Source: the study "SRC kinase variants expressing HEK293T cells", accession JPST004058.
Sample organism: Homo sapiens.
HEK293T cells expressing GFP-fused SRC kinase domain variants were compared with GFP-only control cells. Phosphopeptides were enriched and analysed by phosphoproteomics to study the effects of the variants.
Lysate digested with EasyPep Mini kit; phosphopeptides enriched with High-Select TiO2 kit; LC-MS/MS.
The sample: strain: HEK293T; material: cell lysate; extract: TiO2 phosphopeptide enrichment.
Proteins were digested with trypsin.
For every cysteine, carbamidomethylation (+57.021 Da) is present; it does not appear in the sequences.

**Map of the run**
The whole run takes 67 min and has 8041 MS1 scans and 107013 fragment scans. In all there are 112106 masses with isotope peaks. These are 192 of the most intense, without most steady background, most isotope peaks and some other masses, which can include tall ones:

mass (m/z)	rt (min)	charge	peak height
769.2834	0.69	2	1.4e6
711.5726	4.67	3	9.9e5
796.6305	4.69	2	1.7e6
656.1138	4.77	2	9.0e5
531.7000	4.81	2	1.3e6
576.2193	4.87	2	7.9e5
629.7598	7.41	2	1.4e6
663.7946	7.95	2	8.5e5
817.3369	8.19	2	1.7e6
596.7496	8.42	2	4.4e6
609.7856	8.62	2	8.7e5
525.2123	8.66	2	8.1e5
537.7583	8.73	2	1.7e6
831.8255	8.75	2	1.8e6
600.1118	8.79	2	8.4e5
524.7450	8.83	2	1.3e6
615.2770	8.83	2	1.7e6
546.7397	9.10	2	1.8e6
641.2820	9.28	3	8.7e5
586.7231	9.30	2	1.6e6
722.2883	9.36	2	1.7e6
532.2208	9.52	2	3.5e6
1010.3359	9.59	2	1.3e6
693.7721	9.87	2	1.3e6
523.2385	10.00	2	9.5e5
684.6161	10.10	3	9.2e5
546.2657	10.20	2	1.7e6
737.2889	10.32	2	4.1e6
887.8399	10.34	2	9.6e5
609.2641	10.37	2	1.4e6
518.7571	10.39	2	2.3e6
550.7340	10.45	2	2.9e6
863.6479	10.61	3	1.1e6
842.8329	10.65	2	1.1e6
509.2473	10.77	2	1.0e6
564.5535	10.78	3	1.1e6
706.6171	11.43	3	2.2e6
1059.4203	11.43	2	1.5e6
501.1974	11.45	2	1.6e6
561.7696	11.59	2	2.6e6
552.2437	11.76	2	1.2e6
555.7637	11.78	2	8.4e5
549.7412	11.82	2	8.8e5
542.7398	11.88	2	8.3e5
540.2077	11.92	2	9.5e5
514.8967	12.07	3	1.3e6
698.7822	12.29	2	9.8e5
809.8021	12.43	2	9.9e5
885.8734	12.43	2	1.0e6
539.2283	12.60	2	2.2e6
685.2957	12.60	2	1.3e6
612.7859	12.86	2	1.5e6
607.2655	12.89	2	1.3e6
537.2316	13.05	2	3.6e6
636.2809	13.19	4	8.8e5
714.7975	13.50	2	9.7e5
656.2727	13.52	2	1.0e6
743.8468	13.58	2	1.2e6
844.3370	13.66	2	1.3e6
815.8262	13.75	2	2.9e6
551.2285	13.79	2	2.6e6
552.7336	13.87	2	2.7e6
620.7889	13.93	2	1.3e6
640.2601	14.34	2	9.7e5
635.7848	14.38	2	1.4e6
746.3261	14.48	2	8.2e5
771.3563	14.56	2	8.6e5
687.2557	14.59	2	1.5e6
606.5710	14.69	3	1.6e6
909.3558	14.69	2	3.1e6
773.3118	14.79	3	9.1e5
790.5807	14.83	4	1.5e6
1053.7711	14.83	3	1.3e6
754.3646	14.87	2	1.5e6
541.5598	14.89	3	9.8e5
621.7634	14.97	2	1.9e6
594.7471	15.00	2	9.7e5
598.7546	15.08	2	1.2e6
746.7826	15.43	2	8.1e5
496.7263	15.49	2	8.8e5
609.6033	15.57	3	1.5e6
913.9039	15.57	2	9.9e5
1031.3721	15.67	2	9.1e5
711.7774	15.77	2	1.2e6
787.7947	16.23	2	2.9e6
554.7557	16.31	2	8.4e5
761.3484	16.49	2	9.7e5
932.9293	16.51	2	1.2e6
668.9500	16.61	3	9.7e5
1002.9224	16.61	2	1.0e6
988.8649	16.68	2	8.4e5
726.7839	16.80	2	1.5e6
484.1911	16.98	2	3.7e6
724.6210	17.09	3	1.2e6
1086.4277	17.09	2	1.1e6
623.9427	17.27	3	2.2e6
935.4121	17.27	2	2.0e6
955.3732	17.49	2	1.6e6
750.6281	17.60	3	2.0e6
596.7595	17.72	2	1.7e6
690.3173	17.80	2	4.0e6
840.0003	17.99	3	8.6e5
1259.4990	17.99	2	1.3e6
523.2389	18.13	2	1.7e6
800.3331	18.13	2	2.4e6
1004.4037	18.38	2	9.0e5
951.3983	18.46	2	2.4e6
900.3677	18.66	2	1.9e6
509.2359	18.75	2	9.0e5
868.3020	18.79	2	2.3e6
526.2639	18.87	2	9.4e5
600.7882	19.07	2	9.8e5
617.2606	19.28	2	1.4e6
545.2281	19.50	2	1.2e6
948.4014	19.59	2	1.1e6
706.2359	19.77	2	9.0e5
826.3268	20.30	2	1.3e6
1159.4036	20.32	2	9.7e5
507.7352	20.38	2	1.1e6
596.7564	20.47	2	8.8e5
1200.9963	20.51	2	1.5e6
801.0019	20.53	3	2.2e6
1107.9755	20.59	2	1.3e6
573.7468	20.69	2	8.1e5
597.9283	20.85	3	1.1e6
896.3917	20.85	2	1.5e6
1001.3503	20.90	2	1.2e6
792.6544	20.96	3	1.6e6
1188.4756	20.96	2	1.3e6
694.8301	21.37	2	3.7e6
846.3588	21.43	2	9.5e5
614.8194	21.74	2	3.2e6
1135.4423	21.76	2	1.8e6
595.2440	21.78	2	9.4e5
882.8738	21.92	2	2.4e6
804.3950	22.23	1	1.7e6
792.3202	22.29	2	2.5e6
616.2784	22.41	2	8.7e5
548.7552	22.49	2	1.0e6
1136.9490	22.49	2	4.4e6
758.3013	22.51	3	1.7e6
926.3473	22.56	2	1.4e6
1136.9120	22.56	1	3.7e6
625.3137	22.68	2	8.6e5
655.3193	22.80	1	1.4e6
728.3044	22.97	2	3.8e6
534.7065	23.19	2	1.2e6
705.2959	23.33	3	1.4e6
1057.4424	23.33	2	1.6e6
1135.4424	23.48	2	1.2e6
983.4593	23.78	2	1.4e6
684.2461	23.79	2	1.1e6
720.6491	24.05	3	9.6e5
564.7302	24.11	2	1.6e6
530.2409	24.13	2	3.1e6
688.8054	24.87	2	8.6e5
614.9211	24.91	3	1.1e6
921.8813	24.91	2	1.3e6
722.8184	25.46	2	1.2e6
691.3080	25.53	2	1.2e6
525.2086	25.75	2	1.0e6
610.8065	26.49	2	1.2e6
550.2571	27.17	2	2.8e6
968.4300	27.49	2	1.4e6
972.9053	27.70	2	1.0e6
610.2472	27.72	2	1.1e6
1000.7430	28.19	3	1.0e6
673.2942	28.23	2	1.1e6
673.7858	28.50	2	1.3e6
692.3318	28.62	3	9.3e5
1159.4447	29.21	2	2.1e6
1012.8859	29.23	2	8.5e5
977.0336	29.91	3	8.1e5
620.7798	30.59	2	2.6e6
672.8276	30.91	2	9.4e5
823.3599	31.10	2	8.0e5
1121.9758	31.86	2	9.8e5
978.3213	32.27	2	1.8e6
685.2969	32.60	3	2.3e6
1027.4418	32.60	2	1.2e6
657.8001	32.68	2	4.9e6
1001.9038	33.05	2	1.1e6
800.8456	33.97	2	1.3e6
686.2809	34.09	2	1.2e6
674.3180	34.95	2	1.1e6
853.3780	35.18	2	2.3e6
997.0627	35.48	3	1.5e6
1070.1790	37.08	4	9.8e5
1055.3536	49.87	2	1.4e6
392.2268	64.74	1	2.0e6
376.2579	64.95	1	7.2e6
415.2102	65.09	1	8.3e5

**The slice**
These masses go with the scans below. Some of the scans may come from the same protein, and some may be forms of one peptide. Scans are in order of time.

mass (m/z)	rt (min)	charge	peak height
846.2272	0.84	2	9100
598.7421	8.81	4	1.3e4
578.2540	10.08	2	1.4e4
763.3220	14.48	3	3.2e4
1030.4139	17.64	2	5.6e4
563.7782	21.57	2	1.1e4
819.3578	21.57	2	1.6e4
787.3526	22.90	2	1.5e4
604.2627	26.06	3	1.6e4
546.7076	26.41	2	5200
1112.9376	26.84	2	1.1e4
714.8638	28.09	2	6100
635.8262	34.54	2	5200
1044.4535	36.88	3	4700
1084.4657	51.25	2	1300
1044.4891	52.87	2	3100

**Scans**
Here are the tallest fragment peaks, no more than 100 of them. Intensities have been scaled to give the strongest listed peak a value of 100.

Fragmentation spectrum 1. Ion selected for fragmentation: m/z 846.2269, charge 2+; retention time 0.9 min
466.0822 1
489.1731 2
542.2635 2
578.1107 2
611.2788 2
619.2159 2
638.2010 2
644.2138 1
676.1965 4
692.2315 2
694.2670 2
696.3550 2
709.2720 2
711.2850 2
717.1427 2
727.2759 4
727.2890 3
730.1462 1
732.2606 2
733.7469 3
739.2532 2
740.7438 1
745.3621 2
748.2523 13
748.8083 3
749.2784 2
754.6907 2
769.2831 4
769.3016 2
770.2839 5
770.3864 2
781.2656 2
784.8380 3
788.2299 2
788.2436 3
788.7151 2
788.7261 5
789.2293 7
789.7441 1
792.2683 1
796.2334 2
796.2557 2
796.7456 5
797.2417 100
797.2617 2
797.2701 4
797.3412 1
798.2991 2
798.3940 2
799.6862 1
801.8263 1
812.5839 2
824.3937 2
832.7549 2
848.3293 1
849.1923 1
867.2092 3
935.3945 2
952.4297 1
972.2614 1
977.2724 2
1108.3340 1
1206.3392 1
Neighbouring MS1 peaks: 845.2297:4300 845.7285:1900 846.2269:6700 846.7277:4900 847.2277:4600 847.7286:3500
What each peak is: none made
Suggested sequence: none found

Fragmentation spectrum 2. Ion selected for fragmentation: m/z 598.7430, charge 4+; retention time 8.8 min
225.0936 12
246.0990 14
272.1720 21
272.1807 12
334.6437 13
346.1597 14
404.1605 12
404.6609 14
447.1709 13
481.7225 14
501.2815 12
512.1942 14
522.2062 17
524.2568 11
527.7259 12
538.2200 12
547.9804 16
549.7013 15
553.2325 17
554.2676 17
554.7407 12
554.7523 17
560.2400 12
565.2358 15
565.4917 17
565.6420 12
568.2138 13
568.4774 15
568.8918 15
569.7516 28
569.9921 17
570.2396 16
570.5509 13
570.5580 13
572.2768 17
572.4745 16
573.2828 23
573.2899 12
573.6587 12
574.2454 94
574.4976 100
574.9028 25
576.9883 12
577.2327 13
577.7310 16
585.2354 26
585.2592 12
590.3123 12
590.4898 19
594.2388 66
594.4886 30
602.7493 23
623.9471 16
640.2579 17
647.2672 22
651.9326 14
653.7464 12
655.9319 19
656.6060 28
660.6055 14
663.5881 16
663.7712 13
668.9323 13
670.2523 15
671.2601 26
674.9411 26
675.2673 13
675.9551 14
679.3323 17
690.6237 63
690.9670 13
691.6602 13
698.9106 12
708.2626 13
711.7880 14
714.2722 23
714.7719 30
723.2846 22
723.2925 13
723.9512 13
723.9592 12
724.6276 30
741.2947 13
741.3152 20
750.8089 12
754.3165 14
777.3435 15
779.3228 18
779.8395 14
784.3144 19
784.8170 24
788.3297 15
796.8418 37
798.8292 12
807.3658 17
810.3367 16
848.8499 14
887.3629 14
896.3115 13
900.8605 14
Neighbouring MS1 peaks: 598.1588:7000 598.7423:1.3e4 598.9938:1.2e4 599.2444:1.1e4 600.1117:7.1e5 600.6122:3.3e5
What each peak is: 272.1720 (y2); 670.2523 (y6); 404.1605 (y7 2+); 512.1942 (y9 2+); 714.2722 (y13 2+); 522.2062 (y14 3+); 655.9319 (y19 3+); 723.2925 (y21 3+); 741.3152 (b8); 570.2396 (b12 2+); 574.9028 (b17 3+); 651.9326 (b20 3+); 572.2768 (y6-H3PO4); 527.7259 (y10-H3PO4 2+); 568.2138 (y10-NH3 2+); 810.3367 (b9-H2O); 784.3144 (b16-H2O 2+); 574.2454 (parent-H3PO4 4+); 594.2388 (parent-H2O 4+); 594.4886 (parent-NH3 4+); 447.1709 (int TESE); 574.4976 (parent-H3PO4 4+ 13C); 714.7719 (y13 2+ 13C); 784.8170 (b16-H2O 2+ 13C)
Suggested sequence: SHSDASVGSHSSTESEHGSSS(ph)PR (more likely than not); or SHSDASVGSHSSTESEHGSS(ph)SPR (less likely); or SHSDASVGSHSSTESEHGS(ph)SSPR (less likely)
The peaks do not settle the modification site.

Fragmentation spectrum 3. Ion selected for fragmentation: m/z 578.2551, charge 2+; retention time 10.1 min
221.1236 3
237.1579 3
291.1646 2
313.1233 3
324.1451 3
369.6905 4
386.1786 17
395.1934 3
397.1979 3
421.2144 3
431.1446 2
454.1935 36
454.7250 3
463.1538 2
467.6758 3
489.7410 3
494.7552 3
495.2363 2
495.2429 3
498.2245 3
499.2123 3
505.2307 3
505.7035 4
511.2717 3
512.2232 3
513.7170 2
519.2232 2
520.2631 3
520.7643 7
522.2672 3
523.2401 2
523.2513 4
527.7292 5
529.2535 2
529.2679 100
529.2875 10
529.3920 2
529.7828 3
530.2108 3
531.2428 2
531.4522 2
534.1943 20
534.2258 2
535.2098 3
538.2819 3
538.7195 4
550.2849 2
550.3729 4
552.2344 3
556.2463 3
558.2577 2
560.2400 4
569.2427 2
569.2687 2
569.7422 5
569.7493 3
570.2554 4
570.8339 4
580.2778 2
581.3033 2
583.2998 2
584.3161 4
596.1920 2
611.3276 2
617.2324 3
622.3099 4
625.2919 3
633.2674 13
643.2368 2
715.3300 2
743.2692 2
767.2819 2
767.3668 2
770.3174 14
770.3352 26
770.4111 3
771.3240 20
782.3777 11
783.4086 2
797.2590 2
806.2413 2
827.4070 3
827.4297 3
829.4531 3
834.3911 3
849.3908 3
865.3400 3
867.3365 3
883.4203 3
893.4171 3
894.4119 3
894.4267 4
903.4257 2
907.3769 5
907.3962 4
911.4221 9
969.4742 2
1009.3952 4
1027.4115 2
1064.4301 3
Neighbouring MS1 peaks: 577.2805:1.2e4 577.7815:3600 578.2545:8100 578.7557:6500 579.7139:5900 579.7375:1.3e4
What each peak is: 291.1646 (y3); 534.1943 (y4); 633.2674 (y5); 770.3174 (y6); 907.3769 (y7); 454.1935 (y7 2+); 527.7292 (y8 2+); 386.1786 (b3); 523.2401 (b4); 622.3099 (b5); 865.3400 (b6); 1009.3952 (b8); 519.2232 (y8-NH3 2+); 505.2307 (b4-H2O); 467.6758 (b7-H2O 2+); 495.2429 (a4); 529.2679 (parent-H3PO4 2+); 569.2427 (parent-H2O 2+); 569.7422 (parent-NH3 2+); 569.7493 (parent-H2O 2+ 13C)
Suggested sequence: TFHHVY(ph)SGK (almost certain)

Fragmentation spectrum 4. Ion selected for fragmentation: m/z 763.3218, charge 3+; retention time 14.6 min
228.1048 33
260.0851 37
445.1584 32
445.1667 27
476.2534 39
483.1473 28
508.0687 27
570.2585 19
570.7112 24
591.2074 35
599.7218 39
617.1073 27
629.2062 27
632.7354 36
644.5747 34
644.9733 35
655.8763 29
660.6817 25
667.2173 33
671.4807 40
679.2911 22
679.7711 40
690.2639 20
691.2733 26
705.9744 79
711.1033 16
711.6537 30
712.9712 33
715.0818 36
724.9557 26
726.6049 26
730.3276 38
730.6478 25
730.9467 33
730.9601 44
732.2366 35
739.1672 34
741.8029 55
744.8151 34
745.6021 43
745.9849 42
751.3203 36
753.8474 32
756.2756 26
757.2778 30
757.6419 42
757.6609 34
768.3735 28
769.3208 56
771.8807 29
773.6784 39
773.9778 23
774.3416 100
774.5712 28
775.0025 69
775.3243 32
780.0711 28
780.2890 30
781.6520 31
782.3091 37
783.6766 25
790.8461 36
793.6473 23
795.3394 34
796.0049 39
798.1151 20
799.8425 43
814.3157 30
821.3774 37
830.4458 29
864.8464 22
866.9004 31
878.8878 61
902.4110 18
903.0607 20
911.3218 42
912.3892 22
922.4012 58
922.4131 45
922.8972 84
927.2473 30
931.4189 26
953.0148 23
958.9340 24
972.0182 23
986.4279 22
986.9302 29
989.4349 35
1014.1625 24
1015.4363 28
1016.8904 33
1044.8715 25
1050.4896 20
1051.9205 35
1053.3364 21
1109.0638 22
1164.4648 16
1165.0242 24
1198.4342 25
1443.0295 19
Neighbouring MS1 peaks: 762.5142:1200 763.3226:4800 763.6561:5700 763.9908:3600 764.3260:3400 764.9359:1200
What each peak is: 679.2911 (y13 2+); 799.8425 (y15 2+); 878.8878 (y17 2+); 922.4012 (y18 2+); 986.4279 (y20 2+); 705.9744 (y22 3+); 260.0851 (b3); 445.1667 (b6); 690.2639 (b9); 931.4189 (b11); 989.4349 (y10-NH3); 790.8461 (y15-H2O 2+); 757.6419 (parent-NH3 3+); 922.8972 (y18 2+ 13C); 986.9302 (y20 2+ 13C)
Suggested sequence: DGSGGASGTLQPSS(ph)GGGSSNSRER (less likely); or DGSGGASGTLQPS(ph)SGGGSSNSRER (less likely); or DGSGGASGTLQPSSGGGSSNS(ph)RER (less likely); or DGSGGASGTLQPSSGGGS(ph)SNSRER (less likely)
The peaks do not settle the modification site.

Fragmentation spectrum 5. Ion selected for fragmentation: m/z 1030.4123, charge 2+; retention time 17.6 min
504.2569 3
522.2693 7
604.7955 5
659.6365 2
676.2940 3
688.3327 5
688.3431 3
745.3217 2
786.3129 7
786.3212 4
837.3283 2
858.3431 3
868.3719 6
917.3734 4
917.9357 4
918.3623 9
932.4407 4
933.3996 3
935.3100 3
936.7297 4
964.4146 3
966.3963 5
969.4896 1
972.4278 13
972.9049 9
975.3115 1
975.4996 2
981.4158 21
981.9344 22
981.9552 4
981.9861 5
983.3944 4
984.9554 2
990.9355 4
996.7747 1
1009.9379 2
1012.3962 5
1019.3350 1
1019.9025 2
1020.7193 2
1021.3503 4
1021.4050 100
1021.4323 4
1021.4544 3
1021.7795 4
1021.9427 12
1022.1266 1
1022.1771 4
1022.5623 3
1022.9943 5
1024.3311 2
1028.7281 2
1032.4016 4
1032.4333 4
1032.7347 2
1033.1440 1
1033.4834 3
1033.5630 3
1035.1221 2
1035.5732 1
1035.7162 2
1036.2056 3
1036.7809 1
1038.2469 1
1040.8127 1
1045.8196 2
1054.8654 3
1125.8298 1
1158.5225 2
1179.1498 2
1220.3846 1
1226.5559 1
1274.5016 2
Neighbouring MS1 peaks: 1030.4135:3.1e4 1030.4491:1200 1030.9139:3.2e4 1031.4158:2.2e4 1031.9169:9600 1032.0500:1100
What each peak is: 522.2693 (y4); 786.3212 (y6); 917.3734 (y15 2+); 676.2940 (b6); 1274.5016 (b11); 504.2569 (y4-H2O); 688.3431 (y6-H3PO4); 935.3100 (y7-H2O); 868.3719 (y15-H3PO4 2+); 745.3217 (b7-H2O); 933.3996 (b9-H2O); 981.4158 (parent-H3PO4 2+); 1021.4050 (parent-H2O 2+)
Suggested sequence: EPSAYQSSTRS(ph)PS(ph)PYSR (about even); or EPSAYQS(ph)STRSPS(ph)PYSR (less likely); or EPSAYQSS(ph)TRSPS(ph)PYSR (less likely)
The peaks do not settle the modification site.

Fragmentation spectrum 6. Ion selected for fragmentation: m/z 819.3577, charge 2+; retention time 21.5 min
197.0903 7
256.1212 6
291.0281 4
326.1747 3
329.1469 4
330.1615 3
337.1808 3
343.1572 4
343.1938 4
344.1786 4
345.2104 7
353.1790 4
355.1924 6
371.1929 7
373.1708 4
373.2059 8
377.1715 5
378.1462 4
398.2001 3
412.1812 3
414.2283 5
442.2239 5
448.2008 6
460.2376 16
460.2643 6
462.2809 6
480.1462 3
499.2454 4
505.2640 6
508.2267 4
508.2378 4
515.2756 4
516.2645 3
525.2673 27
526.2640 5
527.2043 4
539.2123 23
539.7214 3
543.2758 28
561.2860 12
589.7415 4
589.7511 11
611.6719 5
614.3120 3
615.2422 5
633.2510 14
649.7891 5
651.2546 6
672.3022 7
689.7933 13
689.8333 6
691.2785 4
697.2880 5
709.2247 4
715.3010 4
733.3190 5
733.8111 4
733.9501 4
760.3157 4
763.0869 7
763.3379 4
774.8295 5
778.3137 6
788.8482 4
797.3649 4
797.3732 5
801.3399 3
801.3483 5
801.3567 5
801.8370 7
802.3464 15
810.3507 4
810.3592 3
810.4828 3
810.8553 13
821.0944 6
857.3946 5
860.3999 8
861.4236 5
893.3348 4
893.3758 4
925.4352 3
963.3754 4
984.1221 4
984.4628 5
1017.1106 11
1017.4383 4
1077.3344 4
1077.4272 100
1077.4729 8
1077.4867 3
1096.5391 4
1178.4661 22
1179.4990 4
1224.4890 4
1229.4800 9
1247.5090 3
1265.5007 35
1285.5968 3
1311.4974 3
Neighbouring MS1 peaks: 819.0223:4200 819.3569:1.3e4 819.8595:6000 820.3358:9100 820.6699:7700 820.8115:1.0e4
What each peak is: 691.2785 (y5); 778.3137 (y6); 893.3348 (y7); 1077.4272 (y9); 539.2123 (y9 2+); 1178.4661 (y10); 589.7415 (y10 2+); 1265.5007 (y11); 633.2510 (y11 2+); 689.7933 (y12 2+); 733.3190 (y13 2+); 373.2059 (b4); 460.2376 (b5); 561.2860 (b6); 860.3999 (b9); 1247.5090 (y11-H2O); 774.8295 (y14-H2O 2+); 355.1924 (b4-H2O); 442.2239 (b5-H2O); 543.2758 (b6-H2O); 345.2104 (a4); 810.3507 (parent-H2O 2+); 810.8553 (parent-NH3 2+); 373.1708 (int STPS)
Suggested sequence: ATSISTPSDSY(ph)SSVR (almost certain)

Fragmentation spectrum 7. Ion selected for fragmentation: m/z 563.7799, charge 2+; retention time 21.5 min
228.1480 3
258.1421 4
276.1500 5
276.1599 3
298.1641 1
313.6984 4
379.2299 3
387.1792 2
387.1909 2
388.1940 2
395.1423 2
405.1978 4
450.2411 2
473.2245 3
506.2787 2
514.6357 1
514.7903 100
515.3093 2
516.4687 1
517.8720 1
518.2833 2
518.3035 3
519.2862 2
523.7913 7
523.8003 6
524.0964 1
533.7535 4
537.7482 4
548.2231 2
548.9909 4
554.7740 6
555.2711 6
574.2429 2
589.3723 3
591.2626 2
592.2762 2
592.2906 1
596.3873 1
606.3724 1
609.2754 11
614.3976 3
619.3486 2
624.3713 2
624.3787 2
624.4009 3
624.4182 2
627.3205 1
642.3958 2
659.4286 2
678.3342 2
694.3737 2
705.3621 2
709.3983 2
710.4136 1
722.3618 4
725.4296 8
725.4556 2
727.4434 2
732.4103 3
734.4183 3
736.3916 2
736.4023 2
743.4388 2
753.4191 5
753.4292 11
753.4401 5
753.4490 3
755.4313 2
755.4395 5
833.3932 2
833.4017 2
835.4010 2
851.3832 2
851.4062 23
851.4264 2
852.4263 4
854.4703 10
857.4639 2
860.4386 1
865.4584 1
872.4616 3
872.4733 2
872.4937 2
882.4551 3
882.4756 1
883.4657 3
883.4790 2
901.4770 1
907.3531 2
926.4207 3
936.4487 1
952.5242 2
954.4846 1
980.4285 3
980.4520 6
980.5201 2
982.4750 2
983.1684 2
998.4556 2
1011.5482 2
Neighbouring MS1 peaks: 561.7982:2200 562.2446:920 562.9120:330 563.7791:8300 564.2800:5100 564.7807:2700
What each peak is: 276.1599 (y2); 405.1978 (y3); 518.2833 (y4); 732.4103 (y6); 228.1480 (b2); 395.1423 (b3); 609.2754 (b5); 722.3618 (b6); 851.4062 (b7); 980.4520 (b8); 258.1421 (y2-H2O); 387.1909 (y3-H2O); 872.4733 (y8-H3PO4); 591.2626 (b5-H2O); 624.3787 (b6-H3PO4); 753.4292 (b7-H3PO4); 833.3932 (b7-H2O); 882.4756 (b8-H3PO4); 514.7903 (parent-H3PO4 2+); 554.7740 (parent-H2O 2+); 555.2711 (parent-NH3 2+); 473.2245 (int TLEE)
Suggested sequence: RAS(ph)LTLEEK (almost certain)

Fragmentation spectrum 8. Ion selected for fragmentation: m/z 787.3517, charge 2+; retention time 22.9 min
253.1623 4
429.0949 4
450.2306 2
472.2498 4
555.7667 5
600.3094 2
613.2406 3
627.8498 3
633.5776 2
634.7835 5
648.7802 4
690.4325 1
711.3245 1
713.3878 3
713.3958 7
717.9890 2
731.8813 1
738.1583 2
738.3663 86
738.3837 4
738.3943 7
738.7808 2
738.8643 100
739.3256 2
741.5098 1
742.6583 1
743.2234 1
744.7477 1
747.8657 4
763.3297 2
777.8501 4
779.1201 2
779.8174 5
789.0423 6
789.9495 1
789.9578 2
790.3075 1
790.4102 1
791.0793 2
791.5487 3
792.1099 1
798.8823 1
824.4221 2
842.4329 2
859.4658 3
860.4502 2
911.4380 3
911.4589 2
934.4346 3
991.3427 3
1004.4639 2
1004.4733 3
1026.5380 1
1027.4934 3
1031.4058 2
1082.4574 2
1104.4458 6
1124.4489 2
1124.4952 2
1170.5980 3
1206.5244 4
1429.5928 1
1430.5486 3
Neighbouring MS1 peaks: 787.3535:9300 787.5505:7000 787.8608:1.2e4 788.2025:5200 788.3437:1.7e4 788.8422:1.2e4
What each peak is: 450.2306 (y4); 1031.4058 (y9); 472.2498 (b4); 600.3094 (b6); 713.3958 (b7); 842.4329 (b8); 1124.4489 (b10); 648.7802 (b12 2+); 763.3297 (y7-H3PO4); 1004.4733 (y10-H3PO4); 1206.5244 (y12-H3PO4); 253.1623 (b2-NH3); 824.4221 (b8-H2O); 911.4589 (b9-H3PO4); 738.3663 (parent-H3PO4 2+)
Suggested sequence: LRSDAGLES(ph)DTAMK (almost certain)

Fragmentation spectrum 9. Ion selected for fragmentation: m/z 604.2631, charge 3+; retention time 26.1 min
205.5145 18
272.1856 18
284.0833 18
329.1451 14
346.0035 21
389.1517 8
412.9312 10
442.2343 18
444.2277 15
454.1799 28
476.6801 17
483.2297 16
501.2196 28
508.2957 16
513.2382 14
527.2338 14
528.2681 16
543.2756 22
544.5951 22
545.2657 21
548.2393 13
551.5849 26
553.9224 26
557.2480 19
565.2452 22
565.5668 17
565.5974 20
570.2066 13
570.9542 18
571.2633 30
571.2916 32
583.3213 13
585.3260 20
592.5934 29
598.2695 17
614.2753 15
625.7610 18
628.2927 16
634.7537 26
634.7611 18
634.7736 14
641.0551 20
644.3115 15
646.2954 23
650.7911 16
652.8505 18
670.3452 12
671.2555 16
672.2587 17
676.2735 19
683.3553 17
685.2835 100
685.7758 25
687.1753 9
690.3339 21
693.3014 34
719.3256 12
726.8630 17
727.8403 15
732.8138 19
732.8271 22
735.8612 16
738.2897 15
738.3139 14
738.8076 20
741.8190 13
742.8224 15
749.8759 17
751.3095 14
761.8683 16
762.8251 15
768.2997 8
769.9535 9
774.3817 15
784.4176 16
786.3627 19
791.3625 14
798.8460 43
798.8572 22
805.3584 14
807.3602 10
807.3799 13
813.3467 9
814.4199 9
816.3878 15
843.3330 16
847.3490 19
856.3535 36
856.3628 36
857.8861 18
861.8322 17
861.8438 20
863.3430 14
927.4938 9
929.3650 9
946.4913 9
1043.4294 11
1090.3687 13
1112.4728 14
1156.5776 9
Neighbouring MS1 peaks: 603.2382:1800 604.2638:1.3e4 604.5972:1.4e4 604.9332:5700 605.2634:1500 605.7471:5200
What each peak is: 513.2382 (y8 2+); 634.7537 (y9 2+); 685.2835 (y10 2+); 741.8190 (y11 2+); 798.8460 (y12 2+); 856.3535 (y13 2+); 329.1451 (b3); 442.2343 (b4); 543.2756 (b5); 614.2753 (b10 2+); 583.3213 (y5-H3PO4); 670.3452 (y6-H3PO4); 751.3095 (y6-NH3); 927.4938 (y8-H3PO4); 625.7610 (y9-H2O 2+); 676.2735 (y10-H2O 2+); 732.8138 (y11-H2O 2+); 807.3602 (y13-H3PO4 2+); 847.3490 (y13-H2O 2+); 768.2997 (b6-H2O); 1112.4728 (b9-H2O); 598.2695 (parent-H2O 3+)
Suggested sequence: VDNLTY(ph)RTSPDT(ph)LR (about even); or VDNLTY(ph)RTS(ph)PDTLR (about even)
The peaks do not settle the modification site.

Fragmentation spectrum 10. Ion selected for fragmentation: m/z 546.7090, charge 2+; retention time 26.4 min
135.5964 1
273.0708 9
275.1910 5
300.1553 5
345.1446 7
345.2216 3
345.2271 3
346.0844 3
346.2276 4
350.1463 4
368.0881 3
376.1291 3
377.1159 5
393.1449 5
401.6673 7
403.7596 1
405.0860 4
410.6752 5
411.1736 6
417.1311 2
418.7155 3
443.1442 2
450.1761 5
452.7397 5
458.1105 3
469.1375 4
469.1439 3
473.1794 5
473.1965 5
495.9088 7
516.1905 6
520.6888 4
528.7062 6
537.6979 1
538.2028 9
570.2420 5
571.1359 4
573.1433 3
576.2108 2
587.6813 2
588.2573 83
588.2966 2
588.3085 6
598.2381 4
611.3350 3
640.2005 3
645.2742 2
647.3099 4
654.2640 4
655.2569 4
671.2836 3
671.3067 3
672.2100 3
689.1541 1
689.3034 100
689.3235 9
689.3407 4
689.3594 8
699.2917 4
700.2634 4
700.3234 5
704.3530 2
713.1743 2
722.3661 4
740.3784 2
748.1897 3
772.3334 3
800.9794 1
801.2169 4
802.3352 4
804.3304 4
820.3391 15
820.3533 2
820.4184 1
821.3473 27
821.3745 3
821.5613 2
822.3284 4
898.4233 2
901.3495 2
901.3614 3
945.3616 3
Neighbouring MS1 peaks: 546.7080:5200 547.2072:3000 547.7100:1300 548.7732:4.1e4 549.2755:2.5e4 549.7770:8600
What each peak is: none made
Suggested sequence: unidentified

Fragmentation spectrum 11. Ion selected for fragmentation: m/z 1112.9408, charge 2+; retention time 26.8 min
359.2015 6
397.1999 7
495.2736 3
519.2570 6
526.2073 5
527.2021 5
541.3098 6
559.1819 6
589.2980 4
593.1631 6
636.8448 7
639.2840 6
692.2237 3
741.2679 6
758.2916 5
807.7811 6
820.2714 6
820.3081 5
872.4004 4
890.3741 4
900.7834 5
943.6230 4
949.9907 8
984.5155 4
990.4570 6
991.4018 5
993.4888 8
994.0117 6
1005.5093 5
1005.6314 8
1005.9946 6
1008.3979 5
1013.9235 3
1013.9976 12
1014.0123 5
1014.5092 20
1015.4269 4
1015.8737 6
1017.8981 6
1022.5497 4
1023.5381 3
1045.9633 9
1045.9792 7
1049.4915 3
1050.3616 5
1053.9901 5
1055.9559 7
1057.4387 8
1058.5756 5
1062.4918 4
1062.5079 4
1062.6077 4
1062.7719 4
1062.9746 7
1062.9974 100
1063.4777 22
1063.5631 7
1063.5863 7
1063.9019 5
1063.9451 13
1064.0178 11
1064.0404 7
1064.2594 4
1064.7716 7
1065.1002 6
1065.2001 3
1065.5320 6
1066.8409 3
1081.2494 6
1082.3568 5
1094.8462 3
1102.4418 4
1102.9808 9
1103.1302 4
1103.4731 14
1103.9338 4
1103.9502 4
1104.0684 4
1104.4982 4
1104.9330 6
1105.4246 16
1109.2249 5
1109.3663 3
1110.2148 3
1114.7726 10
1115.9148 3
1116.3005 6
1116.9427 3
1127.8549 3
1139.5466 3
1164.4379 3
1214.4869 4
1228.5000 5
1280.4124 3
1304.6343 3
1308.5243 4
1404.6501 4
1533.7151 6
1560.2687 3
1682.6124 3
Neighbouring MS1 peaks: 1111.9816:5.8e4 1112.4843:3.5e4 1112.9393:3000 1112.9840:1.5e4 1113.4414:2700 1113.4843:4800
What each peak is: 359.2015 (y3); 526.2073 (y4); 639.2840 (y5); 890.3741 (y16 2+); 991.4018 (y18 2+); 758.2916 (b8); 1008.3979 (b10); 1308.5243 (b13); 541.3098 (y5-H3PO4); 1062.4918 (y9-H3PO4); 741.2679 (b8-NH3); 1063.9451 (parent-H3PO4 2+); 1103.9338 (parent-H2O 2+)
Suggested sequence: QDDSPSGASYGQDYDLS(ph)PSR (highly likely)

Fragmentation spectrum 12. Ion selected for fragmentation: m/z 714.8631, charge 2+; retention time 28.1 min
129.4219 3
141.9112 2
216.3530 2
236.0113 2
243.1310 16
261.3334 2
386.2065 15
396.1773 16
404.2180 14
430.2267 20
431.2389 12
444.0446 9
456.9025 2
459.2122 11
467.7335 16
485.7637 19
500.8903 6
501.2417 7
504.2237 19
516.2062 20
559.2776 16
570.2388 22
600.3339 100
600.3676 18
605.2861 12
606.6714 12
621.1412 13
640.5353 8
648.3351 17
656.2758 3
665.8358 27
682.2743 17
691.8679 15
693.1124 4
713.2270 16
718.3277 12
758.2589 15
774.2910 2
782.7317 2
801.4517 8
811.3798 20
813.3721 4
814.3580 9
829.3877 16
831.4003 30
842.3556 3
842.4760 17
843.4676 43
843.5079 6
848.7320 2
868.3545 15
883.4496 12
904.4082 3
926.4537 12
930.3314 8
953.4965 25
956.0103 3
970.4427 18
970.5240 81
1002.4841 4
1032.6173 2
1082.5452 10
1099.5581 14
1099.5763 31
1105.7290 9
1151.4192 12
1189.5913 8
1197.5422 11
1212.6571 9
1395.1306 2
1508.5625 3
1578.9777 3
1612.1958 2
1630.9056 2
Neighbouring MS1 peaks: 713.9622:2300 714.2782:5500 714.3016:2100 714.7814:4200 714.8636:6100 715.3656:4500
What each peak is: 404.2180 (y3); 600.3339 (y5); 842.4760 (y7); 970.5240 (y8); 485.7637 (y8 2+); 1099.5581 (y9); 1212.6571 (y10); 459.2122 (b4); 829.3877 (b7); 926.4537 (b8); 386.2065 (y3-H2O); 953.4965 (y8-NH3); 1082.5452 (y9-NH3); 570.2388 (b5-NH3); 811.3798 (b7-H2O)
Suggested sequence: SEIEQEIPVEQK (almost certain)

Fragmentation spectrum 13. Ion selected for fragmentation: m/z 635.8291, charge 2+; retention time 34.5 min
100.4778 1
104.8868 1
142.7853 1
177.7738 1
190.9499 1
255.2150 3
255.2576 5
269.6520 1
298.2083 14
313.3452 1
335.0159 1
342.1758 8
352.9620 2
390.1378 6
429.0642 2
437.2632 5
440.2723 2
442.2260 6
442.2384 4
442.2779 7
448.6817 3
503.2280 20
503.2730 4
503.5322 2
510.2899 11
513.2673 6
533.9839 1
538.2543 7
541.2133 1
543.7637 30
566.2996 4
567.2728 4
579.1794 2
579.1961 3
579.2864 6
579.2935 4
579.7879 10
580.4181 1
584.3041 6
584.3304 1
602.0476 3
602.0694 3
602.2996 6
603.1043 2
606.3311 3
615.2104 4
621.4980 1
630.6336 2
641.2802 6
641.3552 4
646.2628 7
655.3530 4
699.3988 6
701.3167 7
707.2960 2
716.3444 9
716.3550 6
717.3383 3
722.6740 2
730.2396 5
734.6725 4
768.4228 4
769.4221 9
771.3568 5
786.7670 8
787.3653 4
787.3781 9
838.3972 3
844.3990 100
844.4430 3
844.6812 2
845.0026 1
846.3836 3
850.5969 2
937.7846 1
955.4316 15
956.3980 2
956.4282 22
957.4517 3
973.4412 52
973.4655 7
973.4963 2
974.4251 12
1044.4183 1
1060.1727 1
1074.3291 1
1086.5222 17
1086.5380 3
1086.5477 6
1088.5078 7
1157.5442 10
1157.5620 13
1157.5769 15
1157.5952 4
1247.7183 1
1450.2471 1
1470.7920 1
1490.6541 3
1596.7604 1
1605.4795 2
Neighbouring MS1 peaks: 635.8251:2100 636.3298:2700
What each peak is: 390.1378 (y2); 503.2280 (y3); 602.2996 (y4); 716.3444 (y5); 787.3781 (y6); 844.3990 (y7); 973.4412 (y8); 1086.5222 (y9); 543.7637 (y9 2+); 1157.5620 (y10); 579.2864 (y10 2+); 298.2083 (b3); 768.4228 (b8); 955.4316 (y8-H2O); 956.3980 (y8-NH3); 342.1758 (int GANV)
Suggested sequence: IALEGANVIY(ph)K (almost certain)

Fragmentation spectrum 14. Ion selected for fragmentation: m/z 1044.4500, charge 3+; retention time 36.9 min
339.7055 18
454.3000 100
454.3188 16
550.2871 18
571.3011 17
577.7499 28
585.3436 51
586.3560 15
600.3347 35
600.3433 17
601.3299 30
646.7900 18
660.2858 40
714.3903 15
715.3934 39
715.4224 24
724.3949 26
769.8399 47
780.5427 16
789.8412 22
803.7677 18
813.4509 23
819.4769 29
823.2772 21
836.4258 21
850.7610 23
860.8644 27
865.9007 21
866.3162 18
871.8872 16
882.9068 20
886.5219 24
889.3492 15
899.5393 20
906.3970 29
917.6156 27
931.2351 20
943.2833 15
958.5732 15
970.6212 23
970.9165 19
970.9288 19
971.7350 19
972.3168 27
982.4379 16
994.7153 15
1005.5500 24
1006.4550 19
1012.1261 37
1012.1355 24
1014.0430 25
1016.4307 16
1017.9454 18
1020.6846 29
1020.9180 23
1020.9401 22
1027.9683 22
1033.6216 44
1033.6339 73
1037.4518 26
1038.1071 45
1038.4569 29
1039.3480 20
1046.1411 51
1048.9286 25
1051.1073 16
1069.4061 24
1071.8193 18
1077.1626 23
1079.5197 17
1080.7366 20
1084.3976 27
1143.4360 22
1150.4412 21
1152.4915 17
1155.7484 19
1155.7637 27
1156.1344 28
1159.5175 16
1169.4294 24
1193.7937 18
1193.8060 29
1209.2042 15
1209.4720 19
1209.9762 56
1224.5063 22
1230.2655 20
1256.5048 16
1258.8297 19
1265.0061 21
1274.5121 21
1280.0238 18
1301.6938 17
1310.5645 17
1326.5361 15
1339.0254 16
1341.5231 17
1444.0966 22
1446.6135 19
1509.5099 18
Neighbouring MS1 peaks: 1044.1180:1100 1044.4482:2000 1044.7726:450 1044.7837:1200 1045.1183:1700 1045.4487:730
What each peak is: 454.3000 (y4); 585.3436 (y5); 714.3903 (y6); 813.4509 (y7); 769.8399 (y13 2+); 906.3970 (y16 2+); 970.9165 (y17 2+); 889.3492 (b7); 660.2858 (b11 2+); 860.8644 (b15 2+); 1339.0254 (b23 2+); 1444.0966 (b25 2+); 1150.4412 (b20-H2O 2+); 1224.5063 (b22-H3PO4 2+); 1265.0061 (b22-NH3 2+); 1038.1071 (parent-H2O 3+); 1038.4569 (parent-NH3 3+); 715.3934 (y6 13C)
Suggested sequence: TREEEEDSTIEASDQVS(ph)DDTVEMPLPK with an M+1 precursor (more likely than not)

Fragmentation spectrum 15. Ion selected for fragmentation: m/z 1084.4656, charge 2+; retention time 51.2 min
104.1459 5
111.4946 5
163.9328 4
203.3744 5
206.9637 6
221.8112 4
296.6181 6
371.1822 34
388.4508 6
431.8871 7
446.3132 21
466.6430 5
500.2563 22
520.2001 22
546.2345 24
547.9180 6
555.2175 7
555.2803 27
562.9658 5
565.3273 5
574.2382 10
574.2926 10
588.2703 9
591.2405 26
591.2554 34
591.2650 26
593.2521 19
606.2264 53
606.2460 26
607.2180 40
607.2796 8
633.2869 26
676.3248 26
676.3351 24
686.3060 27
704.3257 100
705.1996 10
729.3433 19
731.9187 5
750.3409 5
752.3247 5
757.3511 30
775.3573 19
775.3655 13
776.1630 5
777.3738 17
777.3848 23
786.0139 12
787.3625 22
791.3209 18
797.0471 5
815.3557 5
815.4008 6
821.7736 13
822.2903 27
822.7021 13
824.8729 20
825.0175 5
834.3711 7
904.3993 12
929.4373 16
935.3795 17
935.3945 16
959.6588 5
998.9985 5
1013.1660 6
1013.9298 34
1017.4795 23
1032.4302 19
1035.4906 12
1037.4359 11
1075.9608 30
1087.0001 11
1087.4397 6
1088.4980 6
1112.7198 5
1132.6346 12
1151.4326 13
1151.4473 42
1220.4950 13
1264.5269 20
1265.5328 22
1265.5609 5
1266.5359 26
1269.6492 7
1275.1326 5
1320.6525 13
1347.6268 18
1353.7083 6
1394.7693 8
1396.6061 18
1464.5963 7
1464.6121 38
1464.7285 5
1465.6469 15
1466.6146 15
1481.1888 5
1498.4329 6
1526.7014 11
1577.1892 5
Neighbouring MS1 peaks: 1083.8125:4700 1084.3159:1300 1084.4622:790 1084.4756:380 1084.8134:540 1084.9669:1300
What each peak is: 606.2264 (y4); 822.2903 (y6); 935.3795 (y7); 1151.4473 (y9); 1264.5269 (y10); 1464.6121 (y12); 824.8729 (y14 2+); 520.2001 (b5); 591.2405 (b6); 704.3257 (b7); 775.3655 (b8); 904.3993 (b9); 1017.4795 (b10); 686.3060 (b7-H2O); 757.3511 (b8-H2O); 676.3248 (a7); 1035.4906 (parent-H3PO4 2+); 1075.9608 (parent-NH3 2+); 1265.5328 (y10 13C); 1266.5359 (y10 13C2)
Suggested sequence: AAFDDAIAELDTLSEESY(ph)K (almost certain)

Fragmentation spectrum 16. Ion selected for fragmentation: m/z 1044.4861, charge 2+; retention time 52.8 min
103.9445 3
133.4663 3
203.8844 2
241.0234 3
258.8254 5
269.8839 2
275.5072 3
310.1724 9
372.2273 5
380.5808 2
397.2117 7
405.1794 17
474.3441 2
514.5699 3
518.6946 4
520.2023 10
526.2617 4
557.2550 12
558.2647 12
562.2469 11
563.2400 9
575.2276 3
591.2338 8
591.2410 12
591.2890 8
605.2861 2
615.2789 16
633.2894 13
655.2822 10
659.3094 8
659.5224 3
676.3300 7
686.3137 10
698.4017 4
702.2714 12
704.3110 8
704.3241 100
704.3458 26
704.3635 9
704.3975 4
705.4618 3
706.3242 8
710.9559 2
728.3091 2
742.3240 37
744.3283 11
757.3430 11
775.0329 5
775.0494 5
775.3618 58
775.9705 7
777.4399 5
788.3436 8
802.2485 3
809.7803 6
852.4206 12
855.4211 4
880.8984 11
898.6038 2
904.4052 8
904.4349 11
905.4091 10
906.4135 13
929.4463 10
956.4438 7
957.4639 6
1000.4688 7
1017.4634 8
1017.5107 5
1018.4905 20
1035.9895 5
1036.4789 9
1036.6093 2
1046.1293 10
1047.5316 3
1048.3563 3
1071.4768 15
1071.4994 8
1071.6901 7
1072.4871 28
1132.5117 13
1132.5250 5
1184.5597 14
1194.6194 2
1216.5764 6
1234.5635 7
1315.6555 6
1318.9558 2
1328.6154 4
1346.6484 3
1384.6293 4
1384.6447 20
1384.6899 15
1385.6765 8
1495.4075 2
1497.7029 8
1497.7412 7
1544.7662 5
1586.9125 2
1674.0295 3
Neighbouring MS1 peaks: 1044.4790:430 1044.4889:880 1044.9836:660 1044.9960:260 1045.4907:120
Compared with scan 15, the neutral mass is about 79.96 Da lighter. Shared peaks include scan 15's b5, b6, b7, b8 and b9. Shifted by that mass: that scan's y6 to 742.3240, y7 to 855.4211, y9 to 1071.4768, y10 to 1184.5597, y12 to 1384.6447.
What each peak is: 310.1724 (y2); 397.2117 (y3); 655.2822 (y5); 742.3240 (y6); 855.4211 (y7); 956.4438 (y8); 1071.4768 (y9); 1184.5597 (y10); 1384.6447 (y12); 1497.7412 (y13); 405.1794 (b4); 520.2023 (b5); 591.2410 (b6); 704.3241 (b7); 775.3618 (b8); 904.4052 (b9); 1132.5117 (b11); 1346.6484 (b13); 1000.4688 (y18-NH3 2+); 686.3137 (b7-H2O); 757.3430 (b8-H2O); 1328.6154 (b13-H2O); 676.3300 (a7); 1035.9895 (parent-NH3 2+); 905.4091 (b9 13C)
Suggested sequence: AAFDDAIAELDTLSEESYK (almost certain)

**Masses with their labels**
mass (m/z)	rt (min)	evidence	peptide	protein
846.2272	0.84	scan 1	no label	-
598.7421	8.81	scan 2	SHSDASVGSHSSTESEHGSSS(ph)PR (site uncertain)	DNMBP
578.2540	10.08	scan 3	TFHHVY(ph)SGK	DDX21
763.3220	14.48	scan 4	DGSGGASGTLQPSS(ph)GGGSSNSRER (only a guess)	CDK12, if the peptide is right
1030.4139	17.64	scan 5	EPSAYQSSTRS(ph)PS(ph)PYSR (uncertain)	CDK12, if the peptide is right
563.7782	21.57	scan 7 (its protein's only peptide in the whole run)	RAS(ph)LTLEEK	SCYL2 (rests on one peptide)
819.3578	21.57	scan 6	ATSISTPSDSY(ph)SSVR	CEP192
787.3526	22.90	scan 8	LRSDAGLES(ph)DTAMK	DDX21
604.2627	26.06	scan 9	VDNLTY(ph)RTSPDT(ph)LR (site uncertain)	SRSF2
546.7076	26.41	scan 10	no label	-
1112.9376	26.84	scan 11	QDDSPSGASYGQDYDLS(ph)PSR	CDK12
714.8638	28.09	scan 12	SEIEQEIPVEQK	DDX21
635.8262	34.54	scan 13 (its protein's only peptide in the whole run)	IALEGANVIY(ph)K	TBPL1 (rests on one peptide)
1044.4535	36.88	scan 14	TREEEEDSTIEASDQVS(ph)DDTVEMPLPK with an M+1 precursor (uncertain)	TPR, if the peptide is right
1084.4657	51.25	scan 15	AAFDDAIAELDTLSEESY(ph)K	YWHAE
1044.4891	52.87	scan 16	AAFDDAIAELDTLSEESYK	YWHAE

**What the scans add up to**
- Scans 3, 8 and 12: 3 peptides of Nucleolar RNA helicase 2 (DDX21, Q9NR30). These scans cover residues 5-18, 173-184 and 216-224 of its 783 residues.